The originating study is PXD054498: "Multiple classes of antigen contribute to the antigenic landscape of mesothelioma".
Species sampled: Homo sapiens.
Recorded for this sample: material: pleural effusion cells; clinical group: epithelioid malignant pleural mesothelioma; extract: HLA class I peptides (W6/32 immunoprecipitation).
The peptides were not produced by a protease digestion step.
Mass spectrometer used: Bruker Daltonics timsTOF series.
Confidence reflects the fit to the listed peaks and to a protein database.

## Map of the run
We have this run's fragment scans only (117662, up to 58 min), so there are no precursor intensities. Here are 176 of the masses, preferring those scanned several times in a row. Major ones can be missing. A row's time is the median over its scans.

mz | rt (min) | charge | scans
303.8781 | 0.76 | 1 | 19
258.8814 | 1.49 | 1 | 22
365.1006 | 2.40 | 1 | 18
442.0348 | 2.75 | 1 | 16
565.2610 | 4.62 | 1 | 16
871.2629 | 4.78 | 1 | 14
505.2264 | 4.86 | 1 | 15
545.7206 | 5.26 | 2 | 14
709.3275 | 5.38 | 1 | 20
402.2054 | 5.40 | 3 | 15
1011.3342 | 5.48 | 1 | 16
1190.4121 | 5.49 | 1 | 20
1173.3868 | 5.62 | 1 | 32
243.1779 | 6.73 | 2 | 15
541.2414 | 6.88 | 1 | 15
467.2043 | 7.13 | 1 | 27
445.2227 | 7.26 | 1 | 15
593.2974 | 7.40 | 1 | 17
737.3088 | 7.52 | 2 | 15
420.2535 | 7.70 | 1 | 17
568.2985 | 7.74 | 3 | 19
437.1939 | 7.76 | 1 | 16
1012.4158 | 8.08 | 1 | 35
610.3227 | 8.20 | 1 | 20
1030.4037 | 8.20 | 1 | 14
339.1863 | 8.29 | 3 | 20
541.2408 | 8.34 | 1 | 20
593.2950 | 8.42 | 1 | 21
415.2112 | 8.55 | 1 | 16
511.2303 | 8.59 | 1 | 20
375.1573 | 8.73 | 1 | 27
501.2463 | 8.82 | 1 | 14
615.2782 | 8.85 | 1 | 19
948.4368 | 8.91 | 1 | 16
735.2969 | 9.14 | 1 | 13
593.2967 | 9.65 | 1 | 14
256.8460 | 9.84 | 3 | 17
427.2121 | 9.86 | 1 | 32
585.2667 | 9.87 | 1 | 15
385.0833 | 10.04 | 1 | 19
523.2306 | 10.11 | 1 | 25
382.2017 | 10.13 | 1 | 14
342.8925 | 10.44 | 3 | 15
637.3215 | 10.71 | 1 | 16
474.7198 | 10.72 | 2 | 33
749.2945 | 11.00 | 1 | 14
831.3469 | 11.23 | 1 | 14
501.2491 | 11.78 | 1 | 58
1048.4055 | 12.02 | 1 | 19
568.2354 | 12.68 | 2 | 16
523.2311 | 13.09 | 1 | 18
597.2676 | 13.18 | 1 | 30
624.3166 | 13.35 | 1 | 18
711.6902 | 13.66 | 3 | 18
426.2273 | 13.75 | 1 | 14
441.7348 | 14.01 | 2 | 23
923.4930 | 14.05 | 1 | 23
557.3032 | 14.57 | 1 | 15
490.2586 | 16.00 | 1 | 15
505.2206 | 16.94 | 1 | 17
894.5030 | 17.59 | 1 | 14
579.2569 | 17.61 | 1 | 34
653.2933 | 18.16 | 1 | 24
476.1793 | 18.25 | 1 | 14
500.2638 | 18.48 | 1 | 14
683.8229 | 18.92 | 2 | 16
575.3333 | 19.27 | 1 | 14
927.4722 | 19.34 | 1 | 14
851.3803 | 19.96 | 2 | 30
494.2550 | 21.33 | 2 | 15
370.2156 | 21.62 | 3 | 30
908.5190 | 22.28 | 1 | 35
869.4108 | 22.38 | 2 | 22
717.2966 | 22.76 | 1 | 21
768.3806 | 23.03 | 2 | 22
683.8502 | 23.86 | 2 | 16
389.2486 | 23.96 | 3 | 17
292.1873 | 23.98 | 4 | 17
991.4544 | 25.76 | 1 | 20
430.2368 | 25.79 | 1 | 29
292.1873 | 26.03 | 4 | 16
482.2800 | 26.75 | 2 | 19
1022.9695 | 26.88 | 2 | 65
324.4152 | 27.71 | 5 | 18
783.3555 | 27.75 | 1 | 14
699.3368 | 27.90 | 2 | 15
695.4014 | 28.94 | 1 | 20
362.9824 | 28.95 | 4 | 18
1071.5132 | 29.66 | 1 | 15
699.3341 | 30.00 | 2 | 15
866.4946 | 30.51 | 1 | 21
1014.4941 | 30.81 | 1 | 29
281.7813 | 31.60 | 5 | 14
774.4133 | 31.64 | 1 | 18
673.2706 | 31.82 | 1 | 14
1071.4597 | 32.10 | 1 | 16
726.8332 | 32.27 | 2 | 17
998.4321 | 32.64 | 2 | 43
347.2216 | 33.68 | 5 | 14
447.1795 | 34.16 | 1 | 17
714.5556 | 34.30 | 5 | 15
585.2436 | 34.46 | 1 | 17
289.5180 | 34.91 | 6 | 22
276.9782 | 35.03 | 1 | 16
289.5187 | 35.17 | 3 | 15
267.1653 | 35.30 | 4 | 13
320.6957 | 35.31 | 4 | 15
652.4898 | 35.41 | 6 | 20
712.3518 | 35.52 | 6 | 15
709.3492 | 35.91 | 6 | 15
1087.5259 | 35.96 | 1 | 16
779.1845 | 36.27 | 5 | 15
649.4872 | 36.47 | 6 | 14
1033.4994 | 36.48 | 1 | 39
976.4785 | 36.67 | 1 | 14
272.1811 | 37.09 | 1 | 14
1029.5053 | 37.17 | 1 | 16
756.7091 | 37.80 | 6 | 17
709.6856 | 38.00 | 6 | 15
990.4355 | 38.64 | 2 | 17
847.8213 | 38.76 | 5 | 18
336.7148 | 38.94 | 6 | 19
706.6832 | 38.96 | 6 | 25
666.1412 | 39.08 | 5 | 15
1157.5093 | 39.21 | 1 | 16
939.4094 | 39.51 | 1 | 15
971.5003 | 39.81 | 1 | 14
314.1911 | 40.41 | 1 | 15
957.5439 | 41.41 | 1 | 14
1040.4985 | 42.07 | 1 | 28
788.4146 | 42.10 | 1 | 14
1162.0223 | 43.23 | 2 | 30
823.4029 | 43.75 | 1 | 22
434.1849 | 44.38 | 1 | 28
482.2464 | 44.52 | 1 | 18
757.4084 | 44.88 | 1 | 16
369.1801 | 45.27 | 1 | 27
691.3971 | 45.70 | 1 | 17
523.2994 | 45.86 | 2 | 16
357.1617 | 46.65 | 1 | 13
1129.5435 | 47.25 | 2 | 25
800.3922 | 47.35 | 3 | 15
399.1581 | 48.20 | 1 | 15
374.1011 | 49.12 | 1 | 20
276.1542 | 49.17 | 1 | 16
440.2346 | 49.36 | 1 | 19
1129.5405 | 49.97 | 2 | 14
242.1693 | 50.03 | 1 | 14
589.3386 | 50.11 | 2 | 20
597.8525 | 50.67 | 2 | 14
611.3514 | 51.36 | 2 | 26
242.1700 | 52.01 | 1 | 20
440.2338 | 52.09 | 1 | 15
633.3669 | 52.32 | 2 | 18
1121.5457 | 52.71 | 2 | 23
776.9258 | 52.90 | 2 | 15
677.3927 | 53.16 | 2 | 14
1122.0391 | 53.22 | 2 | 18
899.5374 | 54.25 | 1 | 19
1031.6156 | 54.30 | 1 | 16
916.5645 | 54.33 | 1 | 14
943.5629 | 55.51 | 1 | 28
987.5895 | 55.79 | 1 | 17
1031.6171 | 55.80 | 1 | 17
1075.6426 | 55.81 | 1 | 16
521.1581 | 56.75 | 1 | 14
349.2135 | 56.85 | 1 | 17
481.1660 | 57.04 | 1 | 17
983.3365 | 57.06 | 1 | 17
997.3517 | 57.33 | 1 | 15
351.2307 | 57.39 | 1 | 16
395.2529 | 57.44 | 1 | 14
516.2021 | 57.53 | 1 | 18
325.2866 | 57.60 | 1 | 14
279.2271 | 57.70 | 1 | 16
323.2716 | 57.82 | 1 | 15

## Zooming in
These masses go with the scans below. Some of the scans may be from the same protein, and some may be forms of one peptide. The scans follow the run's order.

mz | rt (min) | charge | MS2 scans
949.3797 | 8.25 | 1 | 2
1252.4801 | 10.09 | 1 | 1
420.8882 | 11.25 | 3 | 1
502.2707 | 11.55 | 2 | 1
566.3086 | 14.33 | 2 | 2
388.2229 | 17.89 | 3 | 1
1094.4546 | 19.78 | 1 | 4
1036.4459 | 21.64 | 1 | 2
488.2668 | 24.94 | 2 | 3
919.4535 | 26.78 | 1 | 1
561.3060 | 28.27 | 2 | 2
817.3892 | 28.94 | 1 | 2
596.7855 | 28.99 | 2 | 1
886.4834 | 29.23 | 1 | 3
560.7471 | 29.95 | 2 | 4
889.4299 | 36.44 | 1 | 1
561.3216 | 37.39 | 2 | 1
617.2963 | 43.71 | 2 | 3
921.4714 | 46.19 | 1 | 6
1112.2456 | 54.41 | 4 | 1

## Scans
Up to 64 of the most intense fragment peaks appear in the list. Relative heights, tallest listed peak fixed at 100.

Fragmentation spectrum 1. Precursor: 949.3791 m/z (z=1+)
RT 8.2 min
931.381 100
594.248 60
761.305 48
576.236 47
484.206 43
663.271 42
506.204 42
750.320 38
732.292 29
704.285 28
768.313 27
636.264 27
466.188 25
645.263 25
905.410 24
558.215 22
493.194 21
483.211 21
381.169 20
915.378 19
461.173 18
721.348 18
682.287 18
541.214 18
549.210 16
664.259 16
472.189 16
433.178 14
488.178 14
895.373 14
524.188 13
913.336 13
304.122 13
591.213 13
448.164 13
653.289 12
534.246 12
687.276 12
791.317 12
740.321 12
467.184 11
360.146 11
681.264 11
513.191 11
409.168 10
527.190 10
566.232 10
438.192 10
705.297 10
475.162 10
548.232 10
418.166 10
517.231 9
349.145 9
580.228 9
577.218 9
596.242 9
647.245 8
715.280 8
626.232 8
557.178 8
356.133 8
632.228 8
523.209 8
Sequences that fit:
- TSGYGQSSY	0.99
Fragment ions: 349.145 -> internal YGQ; 356.133 -> y(3); 360.146 -> internal GQSS; 381.169 -> a(4); 409.168 -> b(4); 438.192 -> a(5); 466.188 -> b(5); 467.184 -> y(4)-NH3; 484.206 -> y(4); 523.209 -> y(5)-H2O; 524.188 -> y(5)-NH3; 541.214 -> y(5); 576.236 -> b(6)-H2O; 577.218 -> b(6)-NH3; 594.248 -> b(6); 653.289 -> a(7); 663.271 -> b(7)-H2O; 664.259 -> b(7)-NH3; 681.264 -> b(7); 704.285 -> y(6); 705.297 -> y(6) iso1; 740.321 -> a(8); 761.305 -> y(7); 768.313 -> b(8); 931.381 -> precursor-H2O

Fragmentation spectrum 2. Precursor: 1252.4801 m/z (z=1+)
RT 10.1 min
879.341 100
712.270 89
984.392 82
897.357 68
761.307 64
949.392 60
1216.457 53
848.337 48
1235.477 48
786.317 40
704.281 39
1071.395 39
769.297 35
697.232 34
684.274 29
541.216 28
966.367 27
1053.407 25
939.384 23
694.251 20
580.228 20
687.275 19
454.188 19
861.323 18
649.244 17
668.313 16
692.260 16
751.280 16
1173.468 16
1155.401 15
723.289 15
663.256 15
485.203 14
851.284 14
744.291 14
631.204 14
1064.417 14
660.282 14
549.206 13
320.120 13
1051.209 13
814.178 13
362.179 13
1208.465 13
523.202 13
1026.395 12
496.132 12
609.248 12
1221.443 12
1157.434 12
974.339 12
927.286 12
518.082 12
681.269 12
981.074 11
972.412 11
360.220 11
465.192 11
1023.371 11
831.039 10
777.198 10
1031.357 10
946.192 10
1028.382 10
Against scan 1, the neutral mass is about 303.10 Da heavier. Recurring here: scan 1's y(5), y(6) and y(7). Moved by the same mass: scan 1's b(4) to 712.270 (b(7) here), b(5) to 769.297 (b(8) here), b(6) to 897.357 (b(9) here), b(8) to 1071.395 (b(11) here).
Sequences that fit:
- STDTSGYGQSSY	0.99
Fragment ions: 541.216 -> y(5); 549.206 -> b(6); 684.274 -> a(7); 687.275 -> y(6)-NH3; 694.251 -> b(7)-H2O; 704.281 -> y(6); 712.270 -> b(7); 744.291 -> y(7)-NH3; 751.280 -> b(8)-H2O; 761.307 -> y(7); 769.297 -> b(8); 848.337 -> y(8); 879.341 -> b(9)-H2O; 897.357 -> b(9); 949.392 -> y(9); 966.367 -> b(10)-H2O; 984.392 -> b(10); 1053.407 -> b(11)-H2O; 1064.417 -> y(10); 1071.395 -> b(11); 1235.477 -> precursor-NH3

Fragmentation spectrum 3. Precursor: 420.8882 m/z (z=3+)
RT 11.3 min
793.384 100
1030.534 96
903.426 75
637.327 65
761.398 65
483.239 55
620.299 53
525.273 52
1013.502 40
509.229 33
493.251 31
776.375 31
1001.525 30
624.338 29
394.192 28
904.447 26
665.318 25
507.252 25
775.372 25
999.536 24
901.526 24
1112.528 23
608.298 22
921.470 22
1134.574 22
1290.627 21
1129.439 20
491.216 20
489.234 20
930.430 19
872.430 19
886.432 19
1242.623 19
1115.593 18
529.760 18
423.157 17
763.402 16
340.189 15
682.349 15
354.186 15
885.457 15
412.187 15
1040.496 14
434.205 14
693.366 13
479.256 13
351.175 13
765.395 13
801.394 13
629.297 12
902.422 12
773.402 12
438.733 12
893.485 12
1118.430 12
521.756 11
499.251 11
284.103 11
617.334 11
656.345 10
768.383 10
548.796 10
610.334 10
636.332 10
Sequences that fit:
- KELEHVGQHAL	0.75
- none of these	0.25
Fragment ions: 340.189 -> y(3); 479.256 -> internal LEHV; 483.239 -> b(4)-NH3; 493.251 -> y(9)-H2O^2; 509.229 -> internal ELEH; 525.273 -> y(5); 529.760 -> b(9)^2; 620.299 -> b(5)-NH3; 624.338 -> y(6); 637.327 -> b(5); 761.398 -> y(7); 776.375 -> b(7)-NH3; 872.430 -> y(8)-H2O; 893.485 -> a(8); 904.447 -> b(8)-NH3; 921.470 -> b(8); 1040.496 -> b(9)-H2O; 1112.528 -> b(10)-NH3

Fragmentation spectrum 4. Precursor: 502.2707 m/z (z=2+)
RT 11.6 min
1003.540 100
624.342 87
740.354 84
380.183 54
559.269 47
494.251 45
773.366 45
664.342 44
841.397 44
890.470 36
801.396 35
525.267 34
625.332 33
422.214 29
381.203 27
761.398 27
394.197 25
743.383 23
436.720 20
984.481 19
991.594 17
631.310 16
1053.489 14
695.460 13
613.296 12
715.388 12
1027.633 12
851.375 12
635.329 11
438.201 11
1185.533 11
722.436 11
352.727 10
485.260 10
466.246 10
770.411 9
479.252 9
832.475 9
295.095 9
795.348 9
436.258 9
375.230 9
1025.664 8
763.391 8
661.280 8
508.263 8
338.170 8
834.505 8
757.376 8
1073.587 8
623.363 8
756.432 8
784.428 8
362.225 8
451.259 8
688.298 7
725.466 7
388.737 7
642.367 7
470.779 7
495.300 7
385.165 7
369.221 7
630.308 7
Sequences that fit:
- LEHVGQHAL	0.99
Fragment ions: 380.183 -> b(3); 381.203 -> y(7)^2; 422.214 -> internal HVGQ; 436.720 -> b(8)^2; 451.259 -> a(4); 479.252 -> b(4); 508.263 -> y(5)-NH3; 525.267 -> y(5); 624.342 -> y(6); 664.342 -> b(6); 761.398 -> y(7); 801.396 -> b(7); 890.470 -> y(8)

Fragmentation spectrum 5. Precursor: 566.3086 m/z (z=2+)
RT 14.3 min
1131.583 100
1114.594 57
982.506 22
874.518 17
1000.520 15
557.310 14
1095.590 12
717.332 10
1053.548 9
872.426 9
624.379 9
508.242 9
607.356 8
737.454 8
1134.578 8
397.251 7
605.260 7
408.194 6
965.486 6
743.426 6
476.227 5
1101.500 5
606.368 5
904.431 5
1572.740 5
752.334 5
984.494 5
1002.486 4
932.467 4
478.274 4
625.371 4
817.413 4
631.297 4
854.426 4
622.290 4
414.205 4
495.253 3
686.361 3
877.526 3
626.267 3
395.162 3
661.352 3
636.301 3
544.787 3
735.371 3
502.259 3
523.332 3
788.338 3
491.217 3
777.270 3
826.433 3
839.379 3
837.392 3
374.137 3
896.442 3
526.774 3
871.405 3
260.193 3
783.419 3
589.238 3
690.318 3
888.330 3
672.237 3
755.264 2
Sequences that fit:
- QEHINIHKL	0.99
Fragment ions: 260.193 -> y(2); 395.162 -> b(3); 397.251 -> y(3); 478.274 -> internal HINI; 491.217 -> b(4)-NH3; 508.242 -> b(4); 557.310 -> precursor-H2O^2; 605.260 -> b(5)-NH3; 607.356 -> y(5)-NH3; 622.290 -> b(5); 624.379 -> y(5); 735.371 -> b(6); 737.454 -> y(6); 854.426 -> b(7)-H2O; 872.426 -> b(7); 874.518 -> y(7); 982.506 -> b(8)-H2O; 1000.520 -> b(8)

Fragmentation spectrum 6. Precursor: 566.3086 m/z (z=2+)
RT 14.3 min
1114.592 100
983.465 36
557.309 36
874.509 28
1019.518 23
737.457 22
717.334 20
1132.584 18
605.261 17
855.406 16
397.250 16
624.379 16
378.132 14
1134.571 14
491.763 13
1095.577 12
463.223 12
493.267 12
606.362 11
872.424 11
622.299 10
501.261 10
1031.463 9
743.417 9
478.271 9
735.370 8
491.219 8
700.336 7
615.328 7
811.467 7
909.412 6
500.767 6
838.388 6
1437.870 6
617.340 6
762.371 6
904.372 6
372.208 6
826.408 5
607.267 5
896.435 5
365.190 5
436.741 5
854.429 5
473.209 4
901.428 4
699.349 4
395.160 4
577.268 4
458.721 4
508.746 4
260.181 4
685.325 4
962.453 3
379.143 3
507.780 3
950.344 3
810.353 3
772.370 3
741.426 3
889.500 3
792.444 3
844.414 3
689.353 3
Same precursor as scan 5 and at about the same time. Shared peaks include that scan's b(3), b(5), b(6), b(7), y(3), y(5), y(6) and y(7).
Sequences that fit:
- QEHINIHKL	0.99
Fragment ions: 365.190 -> internal HIN; 378.132 -> b(3)-NH3; 395.160 -> b(3); 397.250 -> y(3); 478.271 -> internal HINI; 491.219 -> b(4)-NH3; 491.763 -> b(8)-H2O^2; 493.267 -> y(8)-H2O^2; 500.767 -> b(8)^2; 557.309 -> precursor-H2O^2; 605.261 -> b(5)-NH3; 622.299 -> b(5); 624.379 -> y(5); 735.370 -> b(6); 737.457 -> y(6); 854.429 -> b(7)-H2O; 855.406 -> b(7)-NH3; 872.424 -> b(7); 874.509 -> y(7); 983.465 -> b(8)-NH3

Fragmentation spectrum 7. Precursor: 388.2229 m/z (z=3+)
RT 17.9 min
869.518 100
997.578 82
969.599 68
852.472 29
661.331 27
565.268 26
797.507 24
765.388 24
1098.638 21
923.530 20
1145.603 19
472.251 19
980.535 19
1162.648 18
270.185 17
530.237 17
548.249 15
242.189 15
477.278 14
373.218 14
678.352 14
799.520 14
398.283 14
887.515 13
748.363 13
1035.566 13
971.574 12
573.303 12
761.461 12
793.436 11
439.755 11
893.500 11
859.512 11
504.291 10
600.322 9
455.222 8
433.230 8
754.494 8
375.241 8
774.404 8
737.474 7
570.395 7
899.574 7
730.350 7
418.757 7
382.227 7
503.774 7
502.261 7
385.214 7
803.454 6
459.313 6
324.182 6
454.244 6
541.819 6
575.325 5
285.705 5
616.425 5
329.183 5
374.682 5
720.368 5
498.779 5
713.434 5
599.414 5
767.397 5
Sequences that fit:
- RLKSLRDQF	0.99
Fragment ions: 242.189 -> a(2); 270.185 -> b(2); 374.682 -> y(6)-NH3^2; 382.227 -> precursor-H2O^3; 385.214 -> internal LRD; 398.283 -> b(3); 472.251 -> internal SLRD; 503.774 -> y(8)^2; 548.249 -> y(4)-NH3; 565.268 -> y(4); 661.331 -> y(5)-NH3; 678.352 -> y(5); 737.474 -> b(6)-NH3; 748.363 -> y(6)-NH3; 754.494 -> b(6); 765.388 -> y(6); 869.518 -> b(7); 980.535 -> b(8)-NH3; 997.578 -> b(8); 1162.648 -> precursor

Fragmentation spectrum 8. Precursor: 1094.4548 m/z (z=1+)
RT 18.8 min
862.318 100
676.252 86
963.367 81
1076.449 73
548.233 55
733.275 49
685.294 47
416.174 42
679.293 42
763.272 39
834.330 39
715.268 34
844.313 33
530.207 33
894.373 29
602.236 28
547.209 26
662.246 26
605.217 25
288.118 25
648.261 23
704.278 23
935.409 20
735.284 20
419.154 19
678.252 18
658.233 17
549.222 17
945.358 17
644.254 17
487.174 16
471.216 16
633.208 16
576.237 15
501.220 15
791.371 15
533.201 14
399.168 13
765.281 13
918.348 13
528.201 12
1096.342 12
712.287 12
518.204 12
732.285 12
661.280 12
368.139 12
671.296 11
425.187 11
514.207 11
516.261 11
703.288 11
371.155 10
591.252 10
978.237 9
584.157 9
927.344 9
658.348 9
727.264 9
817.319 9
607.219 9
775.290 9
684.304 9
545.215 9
Sequences that fit:
- AESGAMEGETL	0.99
Fragment ions: 288.118 -> b(3); 416.174 -> b(5); 547.209 -> b(6); 648.261 -> a(7); 658.233 -> b(7)-H2O; 661.280 -> y(6)-H2O; 676.252 -> b(7); 679.293 -> y(6); 715.268 -> b(8)-H2O; 733.275 -> b(8); 834.330 -> a(9); 844.313 -> b(9)-H2O; 862.318 -> b(9); 894.373 -> y(9); 945.358 -> b(10)-H2O; 963.367 -> b(10); 1076.449 -> precursor-H2O

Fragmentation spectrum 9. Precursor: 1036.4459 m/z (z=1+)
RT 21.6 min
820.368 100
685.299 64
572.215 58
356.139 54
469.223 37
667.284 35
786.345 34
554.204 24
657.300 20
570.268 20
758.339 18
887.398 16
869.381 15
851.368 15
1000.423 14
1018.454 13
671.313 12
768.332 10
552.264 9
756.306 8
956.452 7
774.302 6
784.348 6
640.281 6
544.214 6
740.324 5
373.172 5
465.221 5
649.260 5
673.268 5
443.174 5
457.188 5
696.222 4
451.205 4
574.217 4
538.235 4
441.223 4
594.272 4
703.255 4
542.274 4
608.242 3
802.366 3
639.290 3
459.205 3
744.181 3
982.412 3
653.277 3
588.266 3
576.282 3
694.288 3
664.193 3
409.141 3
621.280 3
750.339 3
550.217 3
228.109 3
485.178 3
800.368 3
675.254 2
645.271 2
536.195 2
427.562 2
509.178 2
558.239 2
Sequences that fit:
- SEPEEITTM	0.99
Fragment ions: 356.139 -> internal EPE; 443.174 -> b(4); 469.223 -> internal PEEI; 485.178 -> internal EPEE; 544.214 -> a(5); 554.204 -> b(5)-H2O; 570.268 -> internal PEEIT; 572.215 -> b(5); 594.272 -> y(5); 657.300 -> a(6); 667.284 -> b(6)-H2O; 671.313 -> internal PEEITT; 685.299 -> b(6); 768.332 -> b(7)-H2O; 786.345 -> b(7); 802.366 -> y(7)-H2O; 820.368 -> y(7); 869.381 -> b(8)-H2O; 887.398 -> b(8)

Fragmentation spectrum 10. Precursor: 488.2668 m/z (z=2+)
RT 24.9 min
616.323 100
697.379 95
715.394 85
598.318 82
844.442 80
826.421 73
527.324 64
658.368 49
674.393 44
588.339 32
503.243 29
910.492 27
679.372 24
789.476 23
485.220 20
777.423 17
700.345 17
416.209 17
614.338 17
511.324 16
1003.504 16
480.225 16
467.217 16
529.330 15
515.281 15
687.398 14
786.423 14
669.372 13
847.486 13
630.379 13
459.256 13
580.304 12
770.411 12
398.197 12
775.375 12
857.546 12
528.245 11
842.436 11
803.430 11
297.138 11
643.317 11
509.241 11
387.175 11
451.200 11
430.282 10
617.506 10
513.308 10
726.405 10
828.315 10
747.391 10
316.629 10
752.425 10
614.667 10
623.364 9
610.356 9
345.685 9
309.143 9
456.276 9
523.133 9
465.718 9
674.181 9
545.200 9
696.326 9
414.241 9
Sequences that fit:
- GETKSIVEL	0.99
Fragment ions: 398.197 -> b(4)-H2O; 416.209 -> b(4); 485.220 -> b(5)-H2O; 503.243 -> b(5); 588.339 -> a(6); 598.318 -> b(6)-H2O; 616.323 -> b(6); 687.398 -> a(7); 697.379 -> b(7)-H2O; 715.394 -> b(7); 789.476 -> y(7); 826.421 -> b(8)-H2O; 844.442 -> b(8)

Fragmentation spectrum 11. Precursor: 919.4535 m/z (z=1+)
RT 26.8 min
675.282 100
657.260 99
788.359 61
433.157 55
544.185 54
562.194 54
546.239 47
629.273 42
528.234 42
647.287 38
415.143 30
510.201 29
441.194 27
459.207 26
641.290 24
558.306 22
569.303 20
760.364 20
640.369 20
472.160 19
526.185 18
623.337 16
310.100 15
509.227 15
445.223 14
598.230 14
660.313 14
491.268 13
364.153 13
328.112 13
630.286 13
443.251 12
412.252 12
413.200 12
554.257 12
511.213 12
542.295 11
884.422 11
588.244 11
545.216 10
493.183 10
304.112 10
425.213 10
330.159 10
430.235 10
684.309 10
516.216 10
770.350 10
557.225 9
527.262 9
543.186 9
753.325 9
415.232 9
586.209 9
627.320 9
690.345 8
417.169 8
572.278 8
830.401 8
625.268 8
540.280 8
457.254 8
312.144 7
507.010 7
Sequences that fit:
- IESESEIL	0.80
- LTDESEIL	0.05
More than one peptide fits the precursor and some of the fragments.
Fragment ions, taking the likeliest candidate: 304.112 -> internal SES; 330.159 -> internal SEI; 433.157 -> internal ESES; 441.194 -> b(4)-H2O; 443.251 -> y(4)-H2O; 459.207 -> b(4); 528.234 -> b(5)-H2O; 546.239 -> b(5); 647.287 -> a(6); 675.282 -> b(6); 760.364 -> a(7); 770.350 -> b(7)-H2O; 788.359 -> b(7)

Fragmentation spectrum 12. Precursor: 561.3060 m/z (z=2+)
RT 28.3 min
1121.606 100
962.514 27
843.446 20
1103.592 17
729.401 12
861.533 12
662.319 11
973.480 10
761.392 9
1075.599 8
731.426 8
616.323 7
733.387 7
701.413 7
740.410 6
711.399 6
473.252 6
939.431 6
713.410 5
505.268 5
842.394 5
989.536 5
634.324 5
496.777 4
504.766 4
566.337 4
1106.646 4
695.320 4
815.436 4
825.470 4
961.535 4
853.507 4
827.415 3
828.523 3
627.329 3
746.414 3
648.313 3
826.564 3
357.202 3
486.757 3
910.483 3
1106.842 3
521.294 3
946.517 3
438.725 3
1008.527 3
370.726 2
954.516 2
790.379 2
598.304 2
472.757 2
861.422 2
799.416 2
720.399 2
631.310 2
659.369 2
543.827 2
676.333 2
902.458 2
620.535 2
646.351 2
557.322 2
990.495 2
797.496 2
Sequences that fit:
- EMARKINFL	0.99
Fragment ions: 486.757 -> b(8)-H2O^2; 496.777 -> y(8)^2; 598.304 -> b(5)-H2O; 616.323 -> b(5); 701.413 -> a(6); 711.399 -> b(6)-H2O; 729.401 -> b(6); 825.470 -> b(7)-H2O; 843.446 -> b(7); 861.533 -> y(7); 962.514 -> a(8); 973.480 -> b(8)-NH3; 990.495 -> b(8); 1121.606 -> precursor

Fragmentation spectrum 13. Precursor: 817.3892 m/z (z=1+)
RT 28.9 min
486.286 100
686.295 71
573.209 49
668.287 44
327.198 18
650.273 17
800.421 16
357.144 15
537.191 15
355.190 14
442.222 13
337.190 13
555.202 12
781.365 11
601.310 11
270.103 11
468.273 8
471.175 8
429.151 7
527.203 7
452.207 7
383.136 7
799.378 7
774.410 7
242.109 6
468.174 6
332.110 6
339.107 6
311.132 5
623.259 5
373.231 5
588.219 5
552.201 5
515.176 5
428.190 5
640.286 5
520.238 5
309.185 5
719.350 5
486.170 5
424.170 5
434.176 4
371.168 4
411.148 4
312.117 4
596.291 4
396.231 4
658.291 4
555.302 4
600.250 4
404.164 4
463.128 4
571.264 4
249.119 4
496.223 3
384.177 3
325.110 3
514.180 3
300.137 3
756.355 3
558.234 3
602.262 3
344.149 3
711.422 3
Sequences that fit:
- SEDPGSLL	0.99
Fragment ions: 242.109 -> internal PGS; 270.103 -> internal DPG; 332.110 -> b(3); 355.190 -> internal PGSL; 411.148 -> b(4)-H2O; 429.151 -> b(4); 468.174 -> b(5)-H2O; 468.273 -> y(5)-H2O; 486.170 -> b(5); 486.286 -> y(5); 555.202 -> b(6)-H2O; 573.209 -> b(6); 601.310 -> y(6); 658.291 -> a(7); 668.287 -> b(7)-H2O; 686.295 -> b(7); 799.378 -> precursor-H2O

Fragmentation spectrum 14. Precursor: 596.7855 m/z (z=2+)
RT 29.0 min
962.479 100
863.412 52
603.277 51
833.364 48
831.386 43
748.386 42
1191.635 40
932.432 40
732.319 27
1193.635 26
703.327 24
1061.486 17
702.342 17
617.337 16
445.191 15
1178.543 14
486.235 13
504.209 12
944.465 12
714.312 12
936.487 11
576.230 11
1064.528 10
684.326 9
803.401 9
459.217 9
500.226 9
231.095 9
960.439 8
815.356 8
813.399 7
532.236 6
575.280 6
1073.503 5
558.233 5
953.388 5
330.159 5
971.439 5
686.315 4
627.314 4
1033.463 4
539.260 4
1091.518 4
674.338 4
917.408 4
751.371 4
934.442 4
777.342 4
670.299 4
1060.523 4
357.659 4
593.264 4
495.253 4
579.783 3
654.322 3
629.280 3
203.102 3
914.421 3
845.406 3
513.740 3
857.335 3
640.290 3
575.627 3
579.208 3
Sequences that fit:
- TEVDMKEVEL	0.99
Fragment ions: 203.102 -> a(2); 231.095 -> b(2); 330.159 -> b(3); 445.191 -> b(4); 504.209 -> internal DMKE; 576.230 -> b(5); 617.337 -> y(5); 686.315 -> b(6)-H2O; 748.386 -> y(6); 815.356 -> b(7)-H2O; 833.364 -> b(7); 845.406 -> y(7)-H2O; 863.412 -> y(7); 914.421 -> b(8)-H2O; 932.432 -> b(8); 944.465 -> y(8)-H2O; 962.479 -> y(8); 1061.486 -> b(9); 1073.503 -> y(9)-H2O; 1091.518 -> y(9)

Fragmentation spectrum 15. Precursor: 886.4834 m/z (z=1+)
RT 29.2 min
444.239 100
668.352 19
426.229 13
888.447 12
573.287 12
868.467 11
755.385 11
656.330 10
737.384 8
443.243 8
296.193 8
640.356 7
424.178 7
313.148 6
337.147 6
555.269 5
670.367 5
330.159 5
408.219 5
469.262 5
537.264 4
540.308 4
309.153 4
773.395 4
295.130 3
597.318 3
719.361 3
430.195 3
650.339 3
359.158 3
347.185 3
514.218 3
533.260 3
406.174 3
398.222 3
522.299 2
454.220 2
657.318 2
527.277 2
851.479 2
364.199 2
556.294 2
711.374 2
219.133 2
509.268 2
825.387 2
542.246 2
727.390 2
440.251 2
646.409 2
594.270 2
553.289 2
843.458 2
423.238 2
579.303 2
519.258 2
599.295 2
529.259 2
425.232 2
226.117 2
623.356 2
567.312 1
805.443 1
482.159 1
Sequences that fit:
- LTVEPGASL	0.95
Fragment ions: 219.133 -> y(2); 226.117 -> internal PGA; 313.148 -> internal PGAS; 330.159 -> internal TVE; 347.185 -> y(4); 425.232 -> b(4)-H2O; 426.229 -> y(5)-H2O; 443.243 -> b(4); 444.239 -> y(5); 522.299 -> b(5)-H2O; 540.308 -> b(5); 555.269 -> y(6)-H2O; 573.287 -> y(6); 579.303 -> b(6)-H2O; 597.318 -> b(6); 640.356 -> a(7); 650.339 -> b(7)-H2O; 668.352 -> b(7); 727.390 -> a(8); 737.384 -> b(8)-H2O; 755.385 -> b(8); 773.395 -> y(8); 868.467 -> precursor-H2O

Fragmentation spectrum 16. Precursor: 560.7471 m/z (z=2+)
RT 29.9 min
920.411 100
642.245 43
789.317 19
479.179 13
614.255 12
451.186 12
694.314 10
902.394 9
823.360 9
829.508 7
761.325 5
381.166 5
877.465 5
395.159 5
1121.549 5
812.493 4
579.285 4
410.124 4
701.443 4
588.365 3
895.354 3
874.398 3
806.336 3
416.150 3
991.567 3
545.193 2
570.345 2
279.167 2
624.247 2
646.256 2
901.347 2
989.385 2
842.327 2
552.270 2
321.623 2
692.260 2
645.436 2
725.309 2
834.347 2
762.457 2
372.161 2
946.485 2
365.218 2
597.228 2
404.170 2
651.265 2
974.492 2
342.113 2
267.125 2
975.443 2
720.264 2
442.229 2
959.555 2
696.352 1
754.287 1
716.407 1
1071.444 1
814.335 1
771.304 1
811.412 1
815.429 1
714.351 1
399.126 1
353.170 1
Sequences that fit:
- AEPEDHYFL	0.99
Fragment ions: 279.167 -> y(2); 416.150 -> internal DHY; 442.229 -> y(3); 479.179 -> internal PEDH; 545.193 -> internal EDHY; 579.285 -> y(4); 642.245 -> internal PEDHY; 694.314 -> y(5); 789.317 -> internal PEDHYF; 814.335 -> a(7); 823.360 -> y(6); 842.327 -> b(7); 902.394 -> y(7)-H2O; 920.411 -> y(7); 989.385 -> b(8)

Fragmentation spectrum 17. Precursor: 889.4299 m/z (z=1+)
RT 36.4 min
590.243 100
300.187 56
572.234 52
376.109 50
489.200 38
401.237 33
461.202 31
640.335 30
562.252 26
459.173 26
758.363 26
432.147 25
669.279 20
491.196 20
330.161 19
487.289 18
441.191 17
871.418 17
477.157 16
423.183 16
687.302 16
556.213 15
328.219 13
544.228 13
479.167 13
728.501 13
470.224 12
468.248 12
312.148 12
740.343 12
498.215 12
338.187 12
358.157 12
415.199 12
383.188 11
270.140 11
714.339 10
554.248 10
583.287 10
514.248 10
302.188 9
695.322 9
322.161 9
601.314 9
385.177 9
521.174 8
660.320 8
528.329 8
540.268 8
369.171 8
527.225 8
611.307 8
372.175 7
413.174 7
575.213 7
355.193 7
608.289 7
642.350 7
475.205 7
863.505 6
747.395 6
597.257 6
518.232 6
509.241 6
Sequences that fit:
- MEDLTPAL	0.99
Fragment ions: 270.140 -> internal TPA; 300.187 -> y(3); 312.148 -> internal DLT-H2O; 330.161 -> internal DLT; 358.157 -> internal EDL; 376.109 -> b(3); 401.237 -> y(4); 461.202 -> a(4); 489.200 -> b(4); 562.252 -> a(5); 572.234 -> b(5)-H2O; 590.243 -> b(5); 669.279 -> b(6)-H2O; 687.302 -> b(6); 740.343 -> b(7)-H2O; 758.363 -> b(7); 871.418 -> precursor-H2O

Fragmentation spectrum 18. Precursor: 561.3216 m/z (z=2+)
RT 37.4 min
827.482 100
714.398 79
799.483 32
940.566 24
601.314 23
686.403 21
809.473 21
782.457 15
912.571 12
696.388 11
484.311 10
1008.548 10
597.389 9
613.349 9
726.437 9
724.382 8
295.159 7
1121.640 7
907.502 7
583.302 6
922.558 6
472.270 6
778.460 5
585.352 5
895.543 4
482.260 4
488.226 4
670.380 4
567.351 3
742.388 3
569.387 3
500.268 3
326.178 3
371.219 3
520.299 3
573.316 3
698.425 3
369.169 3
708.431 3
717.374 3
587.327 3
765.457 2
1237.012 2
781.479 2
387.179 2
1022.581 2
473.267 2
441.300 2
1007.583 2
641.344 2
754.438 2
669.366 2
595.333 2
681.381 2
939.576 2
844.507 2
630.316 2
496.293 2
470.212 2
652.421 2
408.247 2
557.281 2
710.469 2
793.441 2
Sequences that fit:
- LTEKELLLY	0.99
Fragment ions: 295.159 -> y(2); 369.169 -> internal EKE-H2O; 371.219 -> internal KEL; 387.179 -> internal EKE; 408.247 -> y(3); 472.270 -> b(4); 473.267 -> b(4) iso1; 484.311 -> internal KELL; 488.226 -> internal TEKE; 500.268 -> internal EKEL; 573.316 -> a(5); 583.302 -> b(5)-H2O; 601.314 -> b(5); 686.403 -> a(6); 696.388 -> b(6)-H2O; 714.398 -> b(6); 778.460 -> y(6); 799.483 -> a(7); 809.473 -> b(7)-H2O; 827.482 -> b(7); 907.502 -> y(7); 912.571 -> a(8); 922.558 -> b(8)-H2O; 940.566 -> b(8); 1008.548 -> y(8); 1121.640 -> precursor

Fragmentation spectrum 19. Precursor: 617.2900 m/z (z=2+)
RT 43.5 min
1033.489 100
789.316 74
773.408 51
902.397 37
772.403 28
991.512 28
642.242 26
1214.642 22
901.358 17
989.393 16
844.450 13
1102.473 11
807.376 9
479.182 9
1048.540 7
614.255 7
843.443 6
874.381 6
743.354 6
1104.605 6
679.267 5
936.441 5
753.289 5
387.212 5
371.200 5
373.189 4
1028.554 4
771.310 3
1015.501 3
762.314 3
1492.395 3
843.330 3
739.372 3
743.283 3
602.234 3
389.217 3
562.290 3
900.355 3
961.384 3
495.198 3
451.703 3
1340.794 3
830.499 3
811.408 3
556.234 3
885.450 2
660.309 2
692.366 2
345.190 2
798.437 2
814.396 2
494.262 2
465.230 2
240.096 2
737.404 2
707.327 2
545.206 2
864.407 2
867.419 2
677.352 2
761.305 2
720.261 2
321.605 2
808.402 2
Against scan 16, the neutral mass is about 113.09 Da heavier. Recurring here: scan 16's b(8). Moved by the same mass: scan 16's y(4) to 692.366 (y(5) here), y(6) to 936.441 (y(7) here), y(7) to 1033.489 (y(8) here).
Sequences that fit:
- AEPEDHYFLL	0.99
Fragment ions: 479.182 -> internal PEDH; 495.198 -> b(8)^2; 642.242 -> internal PEDHY; 679.267 -> b(6); 692.366 -> y(5); 789.316 -> internal PEDHYF; 936.441 -> y(7); 961.384 -> a(8); 989.393 -> b(8); 1015.501 -> y(8)-H2O; 1033.489 -> y(8); 1102.473 -> b(9)

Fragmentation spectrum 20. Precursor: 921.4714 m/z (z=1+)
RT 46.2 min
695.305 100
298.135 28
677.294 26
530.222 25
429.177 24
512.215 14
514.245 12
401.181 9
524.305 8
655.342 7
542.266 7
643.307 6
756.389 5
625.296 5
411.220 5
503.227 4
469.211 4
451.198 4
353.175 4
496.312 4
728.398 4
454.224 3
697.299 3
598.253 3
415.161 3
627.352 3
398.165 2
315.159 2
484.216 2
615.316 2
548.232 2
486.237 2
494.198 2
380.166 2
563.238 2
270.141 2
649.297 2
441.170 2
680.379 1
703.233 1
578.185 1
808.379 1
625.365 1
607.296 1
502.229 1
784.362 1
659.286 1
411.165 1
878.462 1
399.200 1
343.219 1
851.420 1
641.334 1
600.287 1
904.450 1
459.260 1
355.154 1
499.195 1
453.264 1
Sequences that fit:
- LIPEAMTF	0.99
Fragment ions: 298.135 -> internal PEA; 380.166 -> y(3)-H2O; 398.165 -> y(3); 411.220 -> internal IPEA; 429.177 -> internal PEAM; 451.198 -> y(4)-H2O; 453.264 -> b(4); 469.211 -> y(4); 496.312 -> a(5); 524.305 -> b(5); 530.222 -> internal PEAMT; 598.253 -> y(5); 627.352 -> a(6); 655.342 -> b(6); 677.294 -> y(6)-H2O; 695.305 -> y(6); 728.398 -> a(7); 756.389 -> b(7); 808.379 -> y(7); 904.450 -> precursor-NH3

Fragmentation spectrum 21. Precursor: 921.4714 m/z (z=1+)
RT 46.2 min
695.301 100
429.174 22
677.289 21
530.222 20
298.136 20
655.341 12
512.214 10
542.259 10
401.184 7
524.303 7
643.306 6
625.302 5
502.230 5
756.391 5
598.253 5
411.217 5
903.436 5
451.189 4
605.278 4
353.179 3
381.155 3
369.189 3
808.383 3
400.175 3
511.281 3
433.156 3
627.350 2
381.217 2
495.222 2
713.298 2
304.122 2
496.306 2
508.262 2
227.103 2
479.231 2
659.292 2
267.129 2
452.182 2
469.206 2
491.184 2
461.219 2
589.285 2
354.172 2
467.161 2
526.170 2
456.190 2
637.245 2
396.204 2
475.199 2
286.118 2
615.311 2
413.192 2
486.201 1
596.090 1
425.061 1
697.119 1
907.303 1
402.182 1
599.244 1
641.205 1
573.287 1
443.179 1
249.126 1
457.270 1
Same precursor as scan 20 and at about the same time. Recurring here: scan 20's b(5), b(6), b(7), y(4), y(5), y(6) and y(7).
Sequences that fit:
- LIPEAMTF	0.99
Fragment ions: 227.103 -> internal PE; 267.129 -> y(2); 298.136 -> internal PEA; 411.217 -> internal IPEA; 429.174 -> internal PEAM; 469.206 -> y(4); 496.306 -> a(5); 524.303 -> b(5); 530.222 -> internal PEAMT; 598.253 -> y(5); 627.350 -> a(6); 655.341 -> b(6); 677.289 -> y(6)-H2O; 695.301 -> y(6); 756.391 -> b(7); 808.383 -> y(7)

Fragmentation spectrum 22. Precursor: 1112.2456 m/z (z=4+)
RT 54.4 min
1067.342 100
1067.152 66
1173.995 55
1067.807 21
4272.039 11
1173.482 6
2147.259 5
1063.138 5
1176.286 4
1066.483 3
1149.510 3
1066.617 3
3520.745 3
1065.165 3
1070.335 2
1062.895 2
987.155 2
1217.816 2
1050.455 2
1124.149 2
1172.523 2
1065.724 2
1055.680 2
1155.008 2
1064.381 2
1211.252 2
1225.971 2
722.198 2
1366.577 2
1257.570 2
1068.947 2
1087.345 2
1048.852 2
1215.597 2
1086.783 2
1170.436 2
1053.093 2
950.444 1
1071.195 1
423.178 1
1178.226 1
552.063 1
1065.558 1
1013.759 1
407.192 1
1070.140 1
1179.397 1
Sequences that fit: unassigned

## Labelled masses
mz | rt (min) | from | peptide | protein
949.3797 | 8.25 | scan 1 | TSGYGQSSY | FUS
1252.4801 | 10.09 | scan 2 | STDTSGYGQSSY | FUS
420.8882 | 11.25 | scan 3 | KELEHVGQHAL (uncertain) | BNC1, if the peptide is right
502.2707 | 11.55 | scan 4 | LEHVGQHAL | BNC1
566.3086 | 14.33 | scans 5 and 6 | QEHINIHKL | CTTN
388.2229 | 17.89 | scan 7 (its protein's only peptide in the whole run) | RLKSLRDQF | SLFN12 (rests on one peptide)
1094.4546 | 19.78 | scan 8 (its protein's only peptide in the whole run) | AESGAMEGETL | SCARB1 (rests on one peptide)
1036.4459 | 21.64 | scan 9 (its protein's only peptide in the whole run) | SEPEEITTM | CPSF3 (rests on one peptide)
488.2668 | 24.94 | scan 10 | GETKSIVEL | BNC1 (or a close relative)
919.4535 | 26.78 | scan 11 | IESESEIL (uncertain) | UBR4, if the peptide is right
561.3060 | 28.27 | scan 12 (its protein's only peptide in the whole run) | EMARKINFL | MRPS21 (rests on one peptide)
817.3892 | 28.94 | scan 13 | SEDPGSLL | SLC3A2
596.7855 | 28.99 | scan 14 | TEVDMKEVEL | SLC3A2
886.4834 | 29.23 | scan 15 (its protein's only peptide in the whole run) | LTVEPGASL | TCTN3 (rests on one peptide)
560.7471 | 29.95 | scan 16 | AEPEDHYFL | ACTR3 (or a close relative)
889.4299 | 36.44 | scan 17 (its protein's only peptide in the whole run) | MEDLTPAL | TAF10 (rests on one peptide)
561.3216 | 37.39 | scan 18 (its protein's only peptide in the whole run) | LTEKELLLY | SNTA1 (rests on one peptide)
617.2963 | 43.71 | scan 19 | AEPEDHYFLL | ACTR3
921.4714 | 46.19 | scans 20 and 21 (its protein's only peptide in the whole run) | LIPEAMTF | VAT1 (rests on one peptide)
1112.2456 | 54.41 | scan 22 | unassigned | -

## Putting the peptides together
- Scans 1 and 2: 2 peptides of RNA-binding protein FUS (FUS, P35637). These scans cover residues 44-55 of its 526 residues.
- Scans 4 and 10: 2 peptides of Zinc finger protein basonuclin-1 (BNC1, Q01954). These scans cover residues 174-182 and 703-711 of its 994 residues. 1 of the peptides could also come from a close relative. Scan 3 may belong here too.
- Scans 13 and 14: 2 peptides of Amino acid transporter heavy chain SLC3A2 (SLC3A2, P08195). These scans cover residues 106-115 and 513-520 of its 630 residues.
- Scans 16 and 19: 2 peptides of Actin-related protein 3 (ACTR3, P61158). These scans cover residues 103-112 of its 418 residues. 1 of the peptides could also come from a close relative.